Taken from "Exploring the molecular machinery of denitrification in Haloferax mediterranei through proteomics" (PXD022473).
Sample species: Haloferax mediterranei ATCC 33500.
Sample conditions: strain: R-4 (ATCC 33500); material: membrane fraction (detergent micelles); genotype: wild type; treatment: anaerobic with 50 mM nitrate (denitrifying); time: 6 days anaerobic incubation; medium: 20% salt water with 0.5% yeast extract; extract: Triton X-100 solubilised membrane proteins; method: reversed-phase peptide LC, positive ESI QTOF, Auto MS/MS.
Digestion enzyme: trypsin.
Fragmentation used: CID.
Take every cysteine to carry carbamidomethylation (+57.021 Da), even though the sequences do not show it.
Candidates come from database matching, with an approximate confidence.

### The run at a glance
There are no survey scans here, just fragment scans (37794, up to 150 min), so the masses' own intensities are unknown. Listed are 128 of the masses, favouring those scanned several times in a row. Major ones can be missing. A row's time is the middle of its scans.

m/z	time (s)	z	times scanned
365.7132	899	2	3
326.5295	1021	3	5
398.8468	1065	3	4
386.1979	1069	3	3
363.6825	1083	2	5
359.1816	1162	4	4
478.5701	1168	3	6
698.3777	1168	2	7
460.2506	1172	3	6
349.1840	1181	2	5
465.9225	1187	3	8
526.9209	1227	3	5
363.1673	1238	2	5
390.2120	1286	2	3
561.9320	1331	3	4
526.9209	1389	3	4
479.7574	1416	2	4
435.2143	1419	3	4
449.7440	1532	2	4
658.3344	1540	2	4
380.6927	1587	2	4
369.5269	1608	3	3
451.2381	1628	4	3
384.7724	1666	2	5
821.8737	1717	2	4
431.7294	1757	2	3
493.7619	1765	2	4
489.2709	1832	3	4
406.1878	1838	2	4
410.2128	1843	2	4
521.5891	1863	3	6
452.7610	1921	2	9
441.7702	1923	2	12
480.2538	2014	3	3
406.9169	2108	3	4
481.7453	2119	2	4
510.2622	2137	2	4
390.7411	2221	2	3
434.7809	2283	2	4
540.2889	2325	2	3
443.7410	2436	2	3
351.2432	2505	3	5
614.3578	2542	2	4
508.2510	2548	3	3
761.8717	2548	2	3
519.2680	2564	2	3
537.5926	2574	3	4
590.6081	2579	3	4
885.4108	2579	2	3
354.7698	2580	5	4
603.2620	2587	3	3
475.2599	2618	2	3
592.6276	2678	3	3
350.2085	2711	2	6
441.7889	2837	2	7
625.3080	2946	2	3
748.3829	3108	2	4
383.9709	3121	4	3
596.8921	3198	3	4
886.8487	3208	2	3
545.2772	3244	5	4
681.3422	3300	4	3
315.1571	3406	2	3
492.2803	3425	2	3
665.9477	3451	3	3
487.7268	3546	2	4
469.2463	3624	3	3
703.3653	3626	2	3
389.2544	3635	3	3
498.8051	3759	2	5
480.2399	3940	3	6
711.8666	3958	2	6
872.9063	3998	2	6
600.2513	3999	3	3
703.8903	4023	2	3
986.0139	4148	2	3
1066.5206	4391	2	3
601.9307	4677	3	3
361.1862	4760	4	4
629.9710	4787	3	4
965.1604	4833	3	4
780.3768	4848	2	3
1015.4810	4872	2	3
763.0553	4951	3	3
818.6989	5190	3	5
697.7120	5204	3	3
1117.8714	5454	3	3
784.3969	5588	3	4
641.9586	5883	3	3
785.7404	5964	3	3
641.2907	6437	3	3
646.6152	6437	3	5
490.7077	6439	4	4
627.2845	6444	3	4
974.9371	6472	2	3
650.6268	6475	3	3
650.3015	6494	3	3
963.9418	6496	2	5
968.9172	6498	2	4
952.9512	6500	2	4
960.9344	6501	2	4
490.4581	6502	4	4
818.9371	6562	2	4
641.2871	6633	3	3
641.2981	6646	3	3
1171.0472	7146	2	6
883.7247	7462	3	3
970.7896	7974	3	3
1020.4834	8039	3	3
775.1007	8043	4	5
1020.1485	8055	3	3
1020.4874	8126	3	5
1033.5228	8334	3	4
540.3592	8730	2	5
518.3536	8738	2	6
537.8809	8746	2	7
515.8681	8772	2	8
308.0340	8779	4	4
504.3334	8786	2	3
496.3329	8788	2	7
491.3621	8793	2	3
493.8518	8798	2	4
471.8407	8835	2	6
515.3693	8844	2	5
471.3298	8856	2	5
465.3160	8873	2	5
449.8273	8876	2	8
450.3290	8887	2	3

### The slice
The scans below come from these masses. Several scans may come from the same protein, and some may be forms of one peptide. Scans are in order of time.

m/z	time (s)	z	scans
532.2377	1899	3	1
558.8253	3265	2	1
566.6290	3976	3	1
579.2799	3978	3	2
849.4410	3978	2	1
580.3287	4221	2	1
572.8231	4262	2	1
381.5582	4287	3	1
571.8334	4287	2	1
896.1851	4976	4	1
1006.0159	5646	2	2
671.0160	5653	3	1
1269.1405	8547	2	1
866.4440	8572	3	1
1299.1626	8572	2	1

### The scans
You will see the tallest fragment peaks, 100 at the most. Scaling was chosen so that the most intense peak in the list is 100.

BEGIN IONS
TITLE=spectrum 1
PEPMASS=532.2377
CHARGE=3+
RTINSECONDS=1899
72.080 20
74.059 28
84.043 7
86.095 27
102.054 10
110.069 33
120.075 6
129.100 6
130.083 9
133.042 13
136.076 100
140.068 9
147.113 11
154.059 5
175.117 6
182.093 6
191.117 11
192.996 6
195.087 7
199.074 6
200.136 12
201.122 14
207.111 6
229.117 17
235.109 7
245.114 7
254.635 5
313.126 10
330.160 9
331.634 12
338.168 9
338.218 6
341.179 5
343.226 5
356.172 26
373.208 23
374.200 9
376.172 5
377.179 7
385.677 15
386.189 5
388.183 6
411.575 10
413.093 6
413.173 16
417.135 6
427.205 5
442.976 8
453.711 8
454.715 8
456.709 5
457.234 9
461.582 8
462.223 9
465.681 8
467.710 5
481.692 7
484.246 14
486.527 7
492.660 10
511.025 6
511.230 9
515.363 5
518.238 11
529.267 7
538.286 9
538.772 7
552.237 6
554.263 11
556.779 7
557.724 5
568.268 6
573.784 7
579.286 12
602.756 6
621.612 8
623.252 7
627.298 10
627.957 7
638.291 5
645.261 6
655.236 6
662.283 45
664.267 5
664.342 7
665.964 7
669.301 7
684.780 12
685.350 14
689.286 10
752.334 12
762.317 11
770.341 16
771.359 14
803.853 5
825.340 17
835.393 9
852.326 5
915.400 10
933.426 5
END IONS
Matched peaks:
  147.113 y1 +K
  74.059 y1^2+
  373.208 y3 +PE
  662.283 y5 +CE
  825.340 y6 +Y
  413.173 y6^2+
  762.317 y12^2+
  356.172 b3 +AFH
  554.263 b5 +PT
  669.301 b6 +D
  770.341 b7 +T
  385.677 b7^2+
  933.426 b8 +Y
  484.246 y4-H2O
  645.261 y5-NH3
  752.334 b7-H2O
  915.400 b8-H2O
  191.117 a2
  84.043 immonium E-H2O
  102.054 immonium E
  110.069 immonium H
  133.042 immonium C(cam)
  136.076 immonium Y
Candidates, best first:
- AFHPTDTYCEPEK (confidence 0.99)

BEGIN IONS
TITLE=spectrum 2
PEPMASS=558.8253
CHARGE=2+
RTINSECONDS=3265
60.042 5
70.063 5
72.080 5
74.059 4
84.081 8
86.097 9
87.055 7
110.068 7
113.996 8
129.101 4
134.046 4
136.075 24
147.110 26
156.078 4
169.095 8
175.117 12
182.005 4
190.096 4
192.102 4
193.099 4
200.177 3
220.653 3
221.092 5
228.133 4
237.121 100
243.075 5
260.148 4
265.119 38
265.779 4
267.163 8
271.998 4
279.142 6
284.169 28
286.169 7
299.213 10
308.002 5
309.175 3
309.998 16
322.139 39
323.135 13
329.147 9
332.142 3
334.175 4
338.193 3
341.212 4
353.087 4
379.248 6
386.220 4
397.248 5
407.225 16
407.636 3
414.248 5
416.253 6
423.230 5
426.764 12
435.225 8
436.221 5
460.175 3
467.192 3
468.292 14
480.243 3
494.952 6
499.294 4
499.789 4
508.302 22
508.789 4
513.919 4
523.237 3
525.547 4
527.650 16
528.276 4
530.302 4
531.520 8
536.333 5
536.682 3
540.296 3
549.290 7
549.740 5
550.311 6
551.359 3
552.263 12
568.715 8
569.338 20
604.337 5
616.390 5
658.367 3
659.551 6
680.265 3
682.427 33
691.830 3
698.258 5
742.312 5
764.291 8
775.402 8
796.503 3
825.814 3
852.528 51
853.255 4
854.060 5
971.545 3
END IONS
Matched peaks:
  284.169 y2 +HK
  397.248 y3 +I
  468.292 y4 +A
  569.338 y5 +T
  682.427 y6 +L
  852.528 y8 +GI
  426.764 y8^2+
  508.302 y9^2+ +Y
  265.119 b2 +TY
  322.139 b3 +G
  435.225 b4 +I
  129.101 y1-H2O
  499.294 y9-H2O^2+
  499.789 y9-NH3^2+
  530.302 b5-H2O
  74.059 a1
  237.121 a2
  407.225 a4
  550.311 precursor-NH3^2+
  221.092 internal-YG
  334.175 internal-YGI
  84.081 immonium K-NH3
  86.097 immonium L/I
  136.075 immonium Y
Candidates, best first:
- TYGILTAIHK (confidence 0.99)

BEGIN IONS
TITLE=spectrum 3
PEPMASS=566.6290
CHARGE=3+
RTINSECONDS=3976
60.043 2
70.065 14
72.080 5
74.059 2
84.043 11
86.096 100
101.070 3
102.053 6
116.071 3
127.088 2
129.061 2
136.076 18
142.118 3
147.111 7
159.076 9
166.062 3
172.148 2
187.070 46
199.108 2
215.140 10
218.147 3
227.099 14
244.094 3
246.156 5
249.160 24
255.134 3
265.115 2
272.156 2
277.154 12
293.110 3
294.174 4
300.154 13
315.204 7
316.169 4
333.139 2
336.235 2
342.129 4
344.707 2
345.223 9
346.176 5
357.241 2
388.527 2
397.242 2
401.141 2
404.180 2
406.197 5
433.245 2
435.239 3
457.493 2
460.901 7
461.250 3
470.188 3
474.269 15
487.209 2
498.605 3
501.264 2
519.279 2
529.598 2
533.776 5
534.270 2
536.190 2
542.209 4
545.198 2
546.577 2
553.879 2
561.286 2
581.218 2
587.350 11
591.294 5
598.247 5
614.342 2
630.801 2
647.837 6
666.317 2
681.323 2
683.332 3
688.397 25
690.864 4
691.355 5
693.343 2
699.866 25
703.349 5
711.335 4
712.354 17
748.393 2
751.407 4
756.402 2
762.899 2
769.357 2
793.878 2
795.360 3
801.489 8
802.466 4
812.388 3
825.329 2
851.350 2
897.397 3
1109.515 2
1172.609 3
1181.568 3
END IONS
Matched peaks:
  246.156 y2 +AR
  345.223 y3 +V
  474.269 y4 +E
  587.350 y5 +L
  294.174 y5^2+
  688.397 y6 +T
  344.707 y6^2+
  801.489 y7 +L
  1172.609 y10 +DQQ
  699.866 y12^2+ +PE
  756.402 y13^2+ +L
  187.070 b2 +DA
  300.154 b3 +L
  897.397 b8
  690.864 y12-H2O^2+
  691.355 y12-NH3^2+
  159.076 a2
  272.156 a3
  215.140 internal-LT
  244.094 internal-DQ
  342.129 internal-PED
  470.188 internal-PEDQ
  598.247 internal-PEDQQ
  70.065 immonium P
  72.080 immonium V
  74.059 immonium T
  84.043 immonium E-H2O
  86.096 immonium L/I
  101.070 immonium Q
  102.053 immonium E
Candidates, best first:
- DALPEDQQLTLEVAR (confidence 0.99)
Apparently also in the isolation window: LYELDSDIHLADPAK/3 at m/z 567.29, with y1 147.111, y2 218.147, b2 277.154, y3 315.204, b3 406.197, y5 501.264, b4 519.279, y7 751.407

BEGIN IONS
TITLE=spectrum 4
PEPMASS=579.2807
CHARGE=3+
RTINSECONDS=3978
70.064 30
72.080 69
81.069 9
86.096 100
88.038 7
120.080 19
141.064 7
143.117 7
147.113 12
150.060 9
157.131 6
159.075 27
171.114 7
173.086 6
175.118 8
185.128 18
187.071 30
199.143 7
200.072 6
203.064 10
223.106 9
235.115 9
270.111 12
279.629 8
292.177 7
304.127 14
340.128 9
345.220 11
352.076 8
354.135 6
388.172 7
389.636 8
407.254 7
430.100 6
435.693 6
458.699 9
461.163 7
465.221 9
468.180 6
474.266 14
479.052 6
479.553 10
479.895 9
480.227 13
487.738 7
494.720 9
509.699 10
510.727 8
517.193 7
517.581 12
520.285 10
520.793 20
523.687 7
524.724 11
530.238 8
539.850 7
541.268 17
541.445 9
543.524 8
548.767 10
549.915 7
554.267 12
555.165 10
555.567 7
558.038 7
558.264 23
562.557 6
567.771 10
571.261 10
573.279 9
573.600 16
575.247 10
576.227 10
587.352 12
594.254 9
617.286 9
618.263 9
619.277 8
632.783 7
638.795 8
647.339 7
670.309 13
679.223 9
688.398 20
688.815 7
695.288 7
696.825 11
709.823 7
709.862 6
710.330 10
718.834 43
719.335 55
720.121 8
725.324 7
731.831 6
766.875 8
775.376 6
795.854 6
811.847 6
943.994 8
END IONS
Relative to scan 3, this peptide measures about 37.96 Da heavier. Shared peaks include scan 3's b2, y3, y4, y5 and y6. Shifted by that mass, divided by the ion's charge: scan 3's y12^2+ to 718.834, y13^2+ to 775.376.
Matched peaks:
  175.118 y1 +R
  345.220 y3 +VA
  474.266 y4 +E
  587.352 y5 +L
  688.398 y6 +T
  670.309 y11^2+
  718.834 y12^2+ +P
  775.376 y13^2+ +L
  187.071 b2 +DA
  679.223 b6
  520.285 y9-H2O^2+
  520.793 y9-NH3^2+
  709.823 y12-H2O^2+
  710.330 y12-NH3^2+
  766.875 y13-NH3^2+
  88.038 a1
  159.075 a2
  573.279 precursor-H2O^3+
  573.600 precursor-NH3^3+
  70.064 immonium P
  72.080 immonium V
  86.096 immonium L/I
  719.335 y12^2+ M+1
Candidates, best first:
- DALPEDQQLTLEVAR, carrying a potassium ion in place of a proton (+37.956 Da) at an undetermined site (confidence 0.90)

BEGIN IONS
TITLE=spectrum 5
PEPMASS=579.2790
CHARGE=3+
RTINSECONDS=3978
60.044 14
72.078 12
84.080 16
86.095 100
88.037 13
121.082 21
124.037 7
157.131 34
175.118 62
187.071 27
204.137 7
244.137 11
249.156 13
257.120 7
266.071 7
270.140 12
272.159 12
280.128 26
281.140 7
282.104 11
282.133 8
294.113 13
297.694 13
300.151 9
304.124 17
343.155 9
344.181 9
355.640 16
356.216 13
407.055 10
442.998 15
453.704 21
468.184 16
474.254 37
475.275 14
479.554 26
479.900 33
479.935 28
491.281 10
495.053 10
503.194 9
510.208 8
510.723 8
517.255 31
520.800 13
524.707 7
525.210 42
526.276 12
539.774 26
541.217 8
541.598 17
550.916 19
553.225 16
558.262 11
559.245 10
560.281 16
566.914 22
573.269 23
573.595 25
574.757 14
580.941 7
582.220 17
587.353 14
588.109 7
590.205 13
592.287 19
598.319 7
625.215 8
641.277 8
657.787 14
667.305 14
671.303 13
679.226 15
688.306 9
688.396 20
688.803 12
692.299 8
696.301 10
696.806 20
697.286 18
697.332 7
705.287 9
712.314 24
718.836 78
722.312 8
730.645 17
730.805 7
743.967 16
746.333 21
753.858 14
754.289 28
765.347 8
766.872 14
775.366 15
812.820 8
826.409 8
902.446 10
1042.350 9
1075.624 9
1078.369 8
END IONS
Matched peaks:
  175.118 y1 +R
  587.353 y5
  688.396 y6 +T
  718.836 y12^2+
  775.366 y13^2+ +L
  517.255 y13^3+
  187.071 b2 +DA
  300.151 b3 +L
  679.226 b6 +PE(ca)D
  520.800 y9-NH3^2+
  766.872 y13-NH3^2+
  272.159 a3
  573.269 precursor-H2O^3+
  573.595 precursor-NH3^3+
  344.181 internal-TLE
  72.078 immonium V
  86.095 immonium L/I
Candidates, best first:
- DALPEDQQLTLEVAR and a calcium ion in place of two protons (+37.947 Da), position not fixed by the fragments (confidence 0.40)
- something else (confidence 0.60)

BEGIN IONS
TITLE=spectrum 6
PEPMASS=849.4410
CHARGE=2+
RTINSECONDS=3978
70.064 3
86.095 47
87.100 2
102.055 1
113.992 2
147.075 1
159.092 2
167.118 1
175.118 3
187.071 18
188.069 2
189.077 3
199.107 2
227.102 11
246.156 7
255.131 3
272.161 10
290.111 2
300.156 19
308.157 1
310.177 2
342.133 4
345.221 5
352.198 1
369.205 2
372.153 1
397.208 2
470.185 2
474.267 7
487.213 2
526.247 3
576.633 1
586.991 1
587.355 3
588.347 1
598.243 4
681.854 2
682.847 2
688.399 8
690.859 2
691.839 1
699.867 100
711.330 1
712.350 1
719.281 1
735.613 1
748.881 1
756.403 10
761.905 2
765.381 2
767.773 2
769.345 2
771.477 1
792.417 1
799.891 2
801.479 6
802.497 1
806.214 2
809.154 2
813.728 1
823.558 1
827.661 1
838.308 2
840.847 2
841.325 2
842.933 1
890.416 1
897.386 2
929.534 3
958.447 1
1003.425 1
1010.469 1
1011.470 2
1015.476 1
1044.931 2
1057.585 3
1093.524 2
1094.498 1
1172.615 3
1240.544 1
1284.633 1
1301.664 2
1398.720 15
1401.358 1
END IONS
The same neutral mass as scan 3, at another charge and at about the same time. Recurring here: that scan's y3, y4, y5, y6, y7, y10, y12^2+ and y13^2+.
Matched peaks:
  175.118 y1 +R
  246.156 y2 +A
  345.221 y3 +V
  474.267 y4 +E
  587.355 y5 +L
  688.399 y6 +T
  801.479 y7 +L
  929.534 y8 +Q
  1057.585 y9 +Q
  1172.615 y10 +D
  1301.664 y11 +E
  1398.720 y12 +P
  699.867 y12^2+
  756.403 y13^2+ +L
  187.071 b2 +DA
  300.156 b3 +L
  397.208 b4 +P
  526.247 b5 +E
  769.345 b7 +DQ
  897.386 b8 +Q
  1010.469 b9 +L
  1284.633 y11-NH3
  690.859 y12-H2O^2+
  1093.524 b10-H2O
  1094.498 b10-NH3
  272.161 a3
  199.107 internal-PE-CO
  227.102 internal-PE
  470.185 internal-PEDQ
  598.243 internal-PEDQQ
  711.330 internal-PEDQQL
  70.064 immonium P
  86.095 immonium L/I
  102.055 immonium E
  87.100 immonium L/I M+1
Candidates, best first:
- DALPEDQQLTLEVAR (confidence 0.99)

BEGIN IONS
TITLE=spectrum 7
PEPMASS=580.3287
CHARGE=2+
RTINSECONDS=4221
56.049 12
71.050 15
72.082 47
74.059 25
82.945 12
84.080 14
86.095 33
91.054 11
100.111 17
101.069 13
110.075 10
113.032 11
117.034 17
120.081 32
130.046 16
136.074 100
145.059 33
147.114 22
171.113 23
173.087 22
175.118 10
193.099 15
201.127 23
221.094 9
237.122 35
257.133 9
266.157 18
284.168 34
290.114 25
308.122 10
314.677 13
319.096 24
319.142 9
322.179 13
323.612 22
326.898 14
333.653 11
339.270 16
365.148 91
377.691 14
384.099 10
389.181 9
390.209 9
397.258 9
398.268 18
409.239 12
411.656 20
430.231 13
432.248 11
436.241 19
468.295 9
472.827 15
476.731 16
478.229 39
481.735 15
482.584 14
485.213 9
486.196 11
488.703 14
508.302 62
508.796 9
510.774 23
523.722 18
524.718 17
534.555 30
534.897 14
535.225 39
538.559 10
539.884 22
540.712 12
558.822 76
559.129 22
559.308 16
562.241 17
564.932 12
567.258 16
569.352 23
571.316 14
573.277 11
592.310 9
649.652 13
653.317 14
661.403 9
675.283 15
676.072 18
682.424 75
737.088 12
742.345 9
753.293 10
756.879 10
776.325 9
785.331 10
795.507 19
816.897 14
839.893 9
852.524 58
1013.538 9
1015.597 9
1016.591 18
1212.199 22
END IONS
Relative to scan 2, the neutral mass is about 43.01 Da heavier. The peaks in common include that scan's y2, y3, y4, y6, y8 and y9^2+. Moved by the same mass: that scan's b2 to 308.122, b3 to 365.148, b4 to 478.229.
Matched peaks:
  147.114 y1 +K
  284.168 y2 +H
  397.258 y3 +I
  468.295 y4 +A
  682.424 y6 +LT
  795.507 y7 +I
  852.524 y8 +G
  1015.597 y9 +Y
  508.302 y9^2+
  145.059 b1 +(carb)-T
  308.122 b2 +Y
  365.148 b3 +G
  478.229 b4 +I
  1013.538 b9
  290.114 b2-H2O
  571.316 precursor-H2O^2+
  74.059 immonium T
  84.080 immonium K-NH3
  86.095 immonium L/I
  136.074 immonium Y
Candidates, best first:
- (carb)-TYGILTAIHK (confidence 0.90)

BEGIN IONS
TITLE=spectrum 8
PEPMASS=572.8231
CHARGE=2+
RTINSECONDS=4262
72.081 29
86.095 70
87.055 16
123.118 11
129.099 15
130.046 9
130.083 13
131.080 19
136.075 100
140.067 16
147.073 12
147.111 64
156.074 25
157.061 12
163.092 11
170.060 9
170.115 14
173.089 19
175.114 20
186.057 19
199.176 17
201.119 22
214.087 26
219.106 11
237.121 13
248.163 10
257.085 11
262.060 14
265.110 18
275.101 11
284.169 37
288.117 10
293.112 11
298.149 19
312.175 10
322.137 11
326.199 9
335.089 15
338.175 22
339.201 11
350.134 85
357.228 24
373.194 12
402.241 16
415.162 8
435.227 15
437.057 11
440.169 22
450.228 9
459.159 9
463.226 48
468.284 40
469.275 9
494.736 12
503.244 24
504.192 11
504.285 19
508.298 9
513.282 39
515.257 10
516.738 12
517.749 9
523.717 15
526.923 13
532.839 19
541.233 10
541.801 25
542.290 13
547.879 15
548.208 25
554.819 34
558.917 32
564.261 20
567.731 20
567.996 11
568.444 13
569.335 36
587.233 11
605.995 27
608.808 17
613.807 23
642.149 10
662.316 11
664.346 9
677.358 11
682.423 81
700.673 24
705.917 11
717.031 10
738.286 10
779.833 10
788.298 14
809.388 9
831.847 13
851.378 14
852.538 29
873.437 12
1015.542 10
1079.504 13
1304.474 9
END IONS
Against scan 2, this peptide measures about 28.00 Da heavier. Shared peaks include that scan's y2, y4, y5, y6, y8 and y9^2+. Moved by the same mass: scan 2's b2 to 293.112, b3 to 350.134, b4 to 463.226.
Matched peaks:
  147.111 y1 +K
  284.169 y2 +H
  468.284 y4 +AI
  569.335 y5 +T
  682.423 y6 +L
  852.538 y8 +GI
  508.298 y9^2+ +Y
  293.112 b2 +(fo)-TY
  350.134 b3 +G
  463.226 b4 +I
  677.358 b6 +LT
  275.101 b2-H2O
  322.137 a3
  86.095 immonium L/I
  136.075 immonium Y
Candidates, best first:
- (fo)-TYGILTAIHK (confidence 0.90)

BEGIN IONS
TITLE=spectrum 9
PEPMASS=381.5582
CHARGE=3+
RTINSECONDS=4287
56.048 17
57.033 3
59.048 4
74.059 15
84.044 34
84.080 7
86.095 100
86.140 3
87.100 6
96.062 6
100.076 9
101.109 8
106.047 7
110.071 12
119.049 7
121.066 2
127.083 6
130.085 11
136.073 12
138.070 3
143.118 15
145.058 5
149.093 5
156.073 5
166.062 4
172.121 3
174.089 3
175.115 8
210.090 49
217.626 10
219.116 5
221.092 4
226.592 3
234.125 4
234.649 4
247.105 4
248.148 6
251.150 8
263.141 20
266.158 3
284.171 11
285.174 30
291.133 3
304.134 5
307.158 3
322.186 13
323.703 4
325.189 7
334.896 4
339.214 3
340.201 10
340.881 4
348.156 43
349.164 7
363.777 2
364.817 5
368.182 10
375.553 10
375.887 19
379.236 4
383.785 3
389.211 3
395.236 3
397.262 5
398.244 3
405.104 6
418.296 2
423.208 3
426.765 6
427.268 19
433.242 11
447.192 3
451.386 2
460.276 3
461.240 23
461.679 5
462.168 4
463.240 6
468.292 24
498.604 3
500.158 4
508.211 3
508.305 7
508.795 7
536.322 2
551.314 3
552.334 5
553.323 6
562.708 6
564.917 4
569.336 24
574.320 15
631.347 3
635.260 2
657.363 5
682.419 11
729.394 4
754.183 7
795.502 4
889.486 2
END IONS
Relative to scan 2, the neutral mass is about 26.02 Da heavier. Recurring here: scan 2's y2, y4, y5, y6, y8^2+ and y9^2+. Shifted by that mass: that scan's b2 to 291.133, b3 to 348.156, b4 to 461.240.
Matched peaks:
  284.171 y2 +HK
  397.262 y3 +I
  468.292 y4 +A
  234.649 y4^2+
  569.336 y5 +T
  285.174 y5^2+
  682.419 y6 +L
  795.502 y7 +I
  426.765 y8^2+ +G
  508.305 y9^2+ +Y
  291.133 b2 +(+26)-TY
  348.156 b3 +G
  461.240 b4 +I
  574.320 b5 +L
  130.085 y1-NH3
  657.363 b6-H2O
  100.076 a1
  263.141 a2
  433.242 a4
  375.553 precursor-H2O^3+
  375.887 precursor-NH3^3+
  221.092 internal-YG
  251.150 internal-IH
  322.186 internal-AIH
  74.059 immonium T
  84.080 immonium K-NH3
  86.095 immonium L/I
  110.071 immonium H
  136.073 immonium Y
  87.100 immonium L/I M+1
Candidates, best first:
- (+26)-TYGILTAIHK (confidence 0.90)

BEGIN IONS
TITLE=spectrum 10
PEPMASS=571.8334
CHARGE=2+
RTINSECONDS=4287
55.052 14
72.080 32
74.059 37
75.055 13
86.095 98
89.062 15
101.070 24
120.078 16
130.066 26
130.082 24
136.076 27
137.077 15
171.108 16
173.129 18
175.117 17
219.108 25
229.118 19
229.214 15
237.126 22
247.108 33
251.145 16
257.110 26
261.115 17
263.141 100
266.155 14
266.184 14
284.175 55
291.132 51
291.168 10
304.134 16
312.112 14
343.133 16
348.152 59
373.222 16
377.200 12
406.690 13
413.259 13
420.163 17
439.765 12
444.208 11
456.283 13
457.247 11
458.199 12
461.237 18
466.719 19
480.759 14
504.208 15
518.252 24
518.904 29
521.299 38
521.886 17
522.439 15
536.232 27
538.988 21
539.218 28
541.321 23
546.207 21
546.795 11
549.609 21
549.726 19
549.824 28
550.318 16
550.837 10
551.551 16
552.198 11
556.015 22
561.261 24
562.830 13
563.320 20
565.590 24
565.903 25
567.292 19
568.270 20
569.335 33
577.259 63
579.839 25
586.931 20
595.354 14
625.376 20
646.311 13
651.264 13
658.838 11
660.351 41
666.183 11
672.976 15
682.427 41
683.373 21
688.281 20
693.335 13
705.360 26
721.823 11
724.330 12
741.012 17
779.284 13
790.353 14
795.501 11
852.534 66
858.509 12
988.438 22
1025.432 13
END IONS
The same neutral mass as scan 9, at another charge and at about the same time. Shared peaks include that scan's b2, b3, b4, y2, y5, y6 and y7.
Matched peaks:
  284.175 y2 +HK
  569.335 y5 +TAI
  682.427 y6 +L
  795.501 y7 +I
  852.534 y8 +G
  291.132 b2 +(+26)-TY
  348.152 b3 +G
  461.237 b4 +I
  263.141 a2
  562.830 precursor-H2O^2+
  563.320 precursor-NH3^2+
  74.059 immonium T
  86.095 immonium L/I
  136.076 immonium Y
Candidates, best first:
- (+26)-TYGILTAIHK (confidence 0.60)
- something else (confidence 0.40)

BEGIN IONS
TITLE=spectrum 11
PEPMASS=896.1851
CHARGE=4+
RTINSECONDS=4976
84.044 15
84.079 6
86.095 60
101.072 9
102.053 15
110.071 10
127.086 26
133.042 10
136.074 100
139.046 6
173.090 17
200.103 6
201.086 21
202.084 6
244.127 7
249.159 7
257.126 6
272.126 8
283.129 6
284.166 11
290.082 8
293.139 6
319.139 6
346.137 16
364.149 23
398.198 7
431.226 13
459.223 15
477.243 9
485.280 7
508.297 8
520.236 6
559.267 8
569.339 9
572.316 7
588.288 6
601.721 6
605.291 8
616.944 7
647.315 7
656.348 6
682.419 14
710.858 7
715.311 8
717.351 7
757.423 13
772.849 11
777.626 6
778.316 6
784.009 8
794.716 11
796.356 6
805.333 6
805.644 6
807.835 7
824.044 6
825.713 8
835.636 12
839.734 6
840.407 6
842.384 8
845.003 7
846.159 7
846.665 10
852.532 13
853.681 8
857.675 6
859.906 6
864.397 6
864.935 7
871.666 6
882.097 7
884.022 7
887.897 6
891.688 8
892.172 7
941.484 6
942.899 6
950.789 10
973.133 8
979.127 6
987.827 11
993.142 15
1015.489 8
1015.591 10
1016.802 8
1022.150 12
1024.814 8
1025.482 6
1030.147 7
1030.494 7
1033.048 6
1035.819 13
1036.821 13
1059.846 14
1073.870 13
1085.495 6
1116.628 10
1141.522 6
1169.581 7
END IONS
Matched peaks:
  569.339 y5
  682.419 y6 +L
  852.532 y8 +GI
  1015.591 y9 +Y
  508.297 y9^2+
  1116.628 y10 +T
  757.423 y13^2+ +PEK(carb)
  839.734 y21^3+
  993.142 y25^3+
  1035.819 y26^3+ +Q
  846.159 y28^4+ +YL
  201.086 b2 +EA
  364.149 b3 +Y
  477.243 b4 +L
  605.291 b5 +Q
  1025.482 y17-NH3^2+
  346.137 b3-H2O
  459.223 b4-H2O
  102.053 a1
  173.090 a2
  891.688 precursor-H2O^4+
  290.082 internal-CE
  84.044 immonium E-H2O
  86.095 immonium L/I
  101.072 immonium Q
  110.071 immonium H
  133.042 immonium C(cam)
  136.074 immonium Y
Candidates, best first:
- EAYLQQNAFHPTDTYCEPEK(carb)TYGILTAIHK (confidence 0.35)
- something else (confidence 0.65)

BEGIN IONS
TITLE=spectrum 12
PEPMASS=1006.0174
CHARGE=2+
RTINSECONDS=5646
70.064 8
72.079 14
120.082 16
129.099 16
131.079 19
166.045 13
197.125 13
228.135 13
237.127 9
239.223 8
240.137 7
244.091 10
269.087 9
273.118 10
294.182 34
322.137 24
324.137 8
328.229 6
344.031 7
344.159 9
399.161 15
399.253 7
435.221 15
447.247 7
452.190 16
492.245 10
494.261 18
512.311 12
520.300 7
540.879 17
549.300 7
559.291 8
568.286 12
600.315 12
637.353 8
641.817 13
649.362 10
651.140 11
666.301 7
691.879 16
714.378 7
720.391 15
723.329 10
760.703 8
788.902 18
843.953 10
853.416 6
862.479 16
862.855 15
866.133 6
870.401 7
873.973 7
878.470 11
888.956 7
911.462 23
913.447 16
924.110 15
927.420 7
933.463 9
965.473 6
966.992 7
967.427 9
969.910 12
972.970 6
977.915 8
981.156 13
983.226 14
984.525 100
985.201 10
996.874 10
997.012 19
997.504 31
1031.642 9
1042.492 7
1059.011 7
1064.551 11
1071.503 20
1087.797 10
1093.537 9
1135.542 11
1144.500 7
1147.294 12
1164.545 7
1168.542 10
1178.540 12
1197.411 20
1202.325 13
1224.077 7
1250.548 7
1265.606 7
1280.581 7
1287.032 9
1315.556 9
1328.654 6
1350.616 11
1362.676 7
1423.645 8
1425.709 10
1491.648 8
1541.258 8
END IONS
Compared with scan 2, this peptide measures about 894.38 Da heavier. Recurring here: scan 2's b3 and b4. Shifted by that mass, divided by the ion's charge: that scan's y2 to 1178.540 (y9 here), y4 to 1362.676 (y11 here), y8^2+ to 873.973 (y15^2+ here).
Matched peaks:
  294.182 y2 +FK
  494.261 y4 +EA
  723.329 y6 +ND
  870.401 y7 +F
  1178.540 y9 +HK(carb)
  1362.676 y11 +AI
  788.902 y13^2+ +LT
  873.973 y15^2+ +GI
  322.137 b3 +TYG
  435.221 b4 +I
  649.362 b6 +LT
  720.391 b7 +A
  237.127 a2
  997.012 precursor-H2O^2+
  997.504 precursor-NH3^2+
  120.082 immonium F
Candidates, best first:
- TYGILTAIHK(carb)FNDEAFK (confidence 0.80)
- something else (confidence 0.20)

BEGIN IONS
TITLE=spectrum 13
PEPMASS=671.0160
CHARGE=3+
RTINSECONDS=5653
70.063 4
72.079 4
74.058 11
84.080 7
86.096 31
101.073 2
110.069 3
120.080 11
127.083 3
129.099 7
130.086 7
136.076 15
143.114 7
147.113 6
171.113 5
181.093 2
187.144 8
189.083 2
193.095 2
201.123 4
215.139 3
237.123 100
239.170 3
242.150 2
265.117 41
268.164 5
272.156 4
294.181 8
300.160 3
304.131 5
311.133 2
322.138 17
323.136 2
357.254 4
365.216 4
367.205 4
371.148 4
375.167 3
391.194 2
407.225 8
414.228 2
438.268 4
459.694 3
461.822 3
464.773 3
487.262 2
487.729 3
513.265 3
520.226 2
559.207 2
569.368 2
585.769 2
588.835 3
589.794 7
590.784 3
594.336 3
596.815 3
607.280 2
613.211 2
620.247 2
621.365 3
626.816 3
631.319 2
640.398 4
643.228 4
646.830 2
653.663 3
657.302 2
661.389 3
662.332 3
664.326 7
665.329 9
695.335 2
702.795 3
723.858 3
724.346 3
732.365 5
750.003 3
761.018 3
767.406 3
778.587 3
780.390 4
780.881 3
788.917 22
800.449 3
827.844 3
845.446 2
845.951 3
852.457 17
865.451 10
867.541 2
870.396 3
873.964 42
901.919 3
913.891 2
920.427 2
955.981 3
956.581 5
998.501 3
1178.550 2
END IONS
Against scan 2, the neutral mass is about 894.39 Da heavier. Recurring here: scan 2's b2 and b3. Shifted by that mass, divided by the ion's charge: that scan's y2 to 1178.550 (y9 here), y8^2+ to 873.964 (y15^2+ here).
Matched peaks:
  147.113 y1 +K
  294.181 y2 +F
  365.216 y3 +A
  870.396 y7
  1178.550 y9 +HK(carb)
  732.365 y12^2+ +TAI
  788.917 y13^2+ +L
  845.446 y14^2+ +I
  873.964 y15^2+ +G
  265.117 b2 +TY
  322.138 b3 +G
  130.086 y1-NH3
  723.858 y12-NH3^2+
  780.390 y13-NH3^2+
  865.451 y15-NH3^2+
  304.131 b3-H2O
  237.123 a2
  665.329 precursor-NH3^3+
  171.113 internal-GI
  187.144 internal-LT-CO
  215.139 internal-LT
  84.080 immonium K-NH3
  86.096 immonium L/I
  110.069 immonium H
  120.080 immonium F
  136.076 immonium Y
  845.951 y14^2+ M+1
Candidates, best first:
- TYGILTAIHK(carb)FNDEAFK (confidence 0.80)
- something else (confidence 0.20)

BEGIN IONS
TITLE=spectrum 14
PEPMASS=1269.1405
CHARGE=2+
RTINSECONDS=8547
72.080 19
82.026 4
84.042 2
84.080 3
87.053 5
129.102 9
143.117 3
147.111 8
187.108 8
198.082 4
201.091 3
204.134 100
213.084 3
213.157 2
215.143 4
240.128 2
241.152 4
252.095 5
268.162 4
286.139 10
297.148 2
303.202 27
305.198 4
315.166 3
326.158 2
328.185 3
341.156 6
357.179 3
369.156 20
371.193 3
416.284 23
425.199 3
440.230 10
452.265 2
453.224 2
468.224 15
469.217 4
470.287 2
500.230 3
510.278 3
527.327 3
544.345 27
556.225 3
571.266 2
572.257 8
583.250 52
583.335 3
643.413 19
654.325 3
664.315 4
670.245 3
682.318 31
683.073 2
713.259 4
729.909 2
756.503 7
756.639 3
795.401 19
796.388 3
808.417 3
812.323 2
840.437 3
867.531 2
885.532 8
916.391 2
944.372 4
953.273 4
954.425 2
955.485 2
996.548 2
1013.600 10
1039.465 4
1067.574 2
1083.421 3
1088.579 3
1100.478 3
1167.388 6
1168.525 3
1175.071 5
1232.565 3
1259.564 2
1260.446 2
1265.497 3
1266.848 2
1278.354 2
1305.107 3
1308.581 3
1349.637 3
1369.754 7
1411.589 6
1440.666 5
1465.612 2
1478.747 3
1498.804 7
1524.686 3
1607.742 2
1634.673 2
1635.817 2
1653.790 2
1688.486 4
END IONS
Matched peaks:
  147.111 y1 +K
  204.134 y2 +G
  303.202 y3 +V
  416.284 y4 +L
  544.345 y5 +Q
  643.413 y6 +V
  756.503 y7 +I
  885.532 y8 +E
  1013.600 y9 +Q
  1369.754 y12 +NEL
  1498.804 y13 +E
  369.156 b3 +(pyro)-QWA
  468.224 b4 +V
  583.250 b5 +D
  682.318 b6 +V
  795.401 b7 +L
  1039.465 b9 +DE
  1168.525 b10 +E
  1411.589 b12 +NE
  1524.686 b13 +L
  129.102 y1-H2O
  187.108 y2-NH3
  527.327 y5-NH3
  867.531 y8-H2O
  664.315 b6-H2O
  341.156 a3
  440.230 a4
  654.325 a6
  213.157 internal-VL
  286.139 internal-AVD
  328.185 internal-DVL
  357.179 internal-NEL
  371.193 internal-ELQ
  500.230 internal-ELQE
  72.080 immonium V
  84.080 immonium K-NH3
Candidates, best first:
- (pyro)-QWAVDVLDEENELQEIVQLVGK (confidence 0.99)

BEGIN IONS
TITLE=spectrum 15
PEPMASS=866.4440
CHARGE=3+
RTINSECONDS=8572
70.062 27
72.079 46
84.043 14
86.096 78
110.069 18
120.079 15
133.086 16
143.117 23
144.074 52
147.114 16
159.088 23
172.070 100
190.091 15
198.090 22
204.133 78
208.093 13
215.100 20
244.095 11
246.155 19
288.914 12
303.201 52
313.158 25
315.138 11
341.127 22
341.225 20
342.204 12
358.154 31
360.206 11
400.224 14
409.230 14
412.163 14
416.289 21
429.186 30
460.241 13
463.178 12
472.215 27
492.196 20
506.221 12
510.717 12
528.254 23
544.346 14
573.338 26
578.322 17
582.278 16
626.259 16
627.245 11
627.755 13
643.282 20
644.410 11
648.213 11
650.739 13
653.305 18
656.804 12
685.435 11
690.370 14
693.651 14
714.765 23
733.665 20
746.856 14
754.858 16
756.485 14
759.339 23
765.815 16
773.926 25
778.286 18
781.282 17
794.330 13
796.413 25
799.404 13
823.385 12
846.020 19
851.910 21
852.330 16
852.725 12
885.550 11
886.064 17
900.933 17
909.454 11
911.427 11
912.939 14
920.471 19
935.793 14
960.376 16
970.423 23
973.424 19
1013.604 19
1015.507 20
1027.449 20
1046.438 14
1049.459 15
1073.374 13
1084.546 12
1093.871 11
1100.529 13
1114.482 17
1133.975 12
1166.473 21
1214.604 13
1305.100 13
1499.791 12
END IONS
Against scan 14, this peptide measures about 60.04 Da heavier. Shared peaks include that scan's y1, y2, y3, y4, y5, y7, y8 and y9. Shifted by that mass: that scan's b4 to 528.254, b5 to 643.282.
Matched peaks:
  147.114 y1 +K
  204.133 y2 +G
  303.201 y3 +V
  416.289 y4 +L
  544.346 y5 +Q
  756.485 y7 +IV
  885.550 y8 +E
  1013.604 y9 +Q
  172.070 b1 +(carb)-Q
  358.154 b2 +W
  429.186 b3 +A
  528.254 b4 +V
  643.282 b5 +D
  341.127 b2-NH3
  412.163 b3-NH3
  626.259 b5-NH3
  144.074 a1
  342.204 internal-EIV
  472.215 internal-WAVD
  72.079 immonium V
  84.043 immonium E-H2O
  86.096 immonium L/I
Candidates, best first:
- (carb)-QWAVDVLDEENELQEIVQLVGK (confidence 0.90)

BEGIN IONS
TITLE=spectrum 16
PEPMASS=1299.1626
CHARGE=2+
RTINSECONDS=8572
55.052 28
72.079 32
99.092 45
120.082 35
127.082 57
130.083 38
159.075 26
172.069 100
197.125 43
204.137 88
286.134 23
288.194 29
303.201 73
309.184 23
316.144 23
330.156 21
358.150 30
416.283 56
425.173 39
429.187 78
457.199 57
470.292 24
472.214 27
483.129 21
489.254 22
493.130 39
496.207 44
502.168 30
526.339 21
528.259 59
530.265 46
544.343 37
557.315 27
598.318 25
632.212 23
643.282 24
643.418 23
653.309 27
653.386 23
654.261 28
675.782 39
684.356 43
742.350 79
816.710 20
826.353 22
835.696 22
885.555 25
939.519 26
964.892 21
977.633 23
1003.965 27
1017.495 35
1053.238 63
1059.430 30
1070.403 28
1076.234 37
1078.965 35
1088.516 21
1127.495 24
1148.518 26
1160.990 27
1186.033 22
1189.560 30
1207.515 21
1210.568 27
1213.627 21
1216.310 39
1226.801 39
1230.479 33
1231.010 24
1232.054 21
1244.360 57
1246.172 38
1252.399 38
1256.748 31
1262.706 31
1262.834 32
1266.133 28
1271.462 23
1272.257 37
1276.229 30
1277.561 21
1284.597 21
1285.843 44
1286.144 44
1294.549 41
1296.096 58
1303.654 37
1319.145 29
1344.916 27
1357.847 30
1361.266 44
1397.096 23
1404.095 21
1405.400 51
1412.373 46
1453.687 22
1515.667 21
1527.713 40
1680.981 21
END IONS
The same neutral mass as scan 15, in a different charge state and at about the same time. The peaks in common include that scan's b3, b4, b5, y2, y3, y4, y5 and y8.
Matched peaks:
  204.137 y2 +GK
  303.201 y3 +V
  416.283 y4 +L
  544.343 y5 +Q
  643.418 y6 +V
  885.555 y8 +EI
  1213.627 y21^2+
  172.069 b1 +(carb)-Q
  358.150 b2 +W
  429.187 b3 +A
  528.259 b4 +V
  643.282 b5 +D
  742.350 b6 +V
  330.156 a2
  472.214 internal-WAVD
  72.079 immonium V
Candidates, best first:
- (carb)-QWAVDVLDEENELQEIVQLVGK (confidence 0.90)

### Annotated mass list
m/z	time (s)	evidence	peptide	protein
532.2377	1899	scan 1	AFHPTDTYCEPEK	atpA
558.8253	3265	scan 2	TYGILTAIHK	atpA
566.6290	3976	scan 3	DALPEDQQLTLEVAR	atpA
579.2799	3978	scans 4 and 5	DALPEDQQLTLEVAR plus a potassium ion in place of a proton (+37.956 Da), site not determined	atpA
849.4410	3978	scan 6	DALPEDQQLTLEVAR	atpA
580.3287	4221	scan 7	(carb)-TYGILTAIHK	atpA
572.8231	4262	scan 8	(fo)-TYGILTAIHK	atpA
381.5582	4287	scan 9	(+26)-TYGILTAIHK	atpA
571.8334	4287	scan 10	(+26)-TYGILTAIHK (uncertain)	atpA, if the peptide is right
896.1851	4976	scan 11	EAYLQQNAFHPTDTYCEPEK(carb)TYGILTAIHK (only a guess)	atpA, if the peptide is right
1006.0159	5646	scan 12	TYGILTAIHK(carb)FNDEAFK (uncertain)	atpA, if the peptide is right
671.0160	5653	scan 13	TYGILTAIHK(carb)FNDEAFK (uncertain)	atpA, if the peptide is right
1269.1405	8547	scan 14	(pyro)-QWAVDVLDEENELQEIVQLVGK	atpA
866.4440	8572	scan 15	(carb)-QWAVDVLDEENELQEIVQLVGK	atpA
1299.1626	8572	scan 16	(carb)-QWAVDVLDEENELQEIVQLVGK	atpA

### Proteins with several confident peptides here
- Scans 1, 2, 3, 4, 6, 7, 8, 9, 14, 15 and 16: 4 peptides of A-type ATP synthase subunit A (atpA, I3R1D1). These scans cover residues 462-498 and 509-531 of its 586 residues. Scans 5, 10, 11, 12 and 13 may belong here too.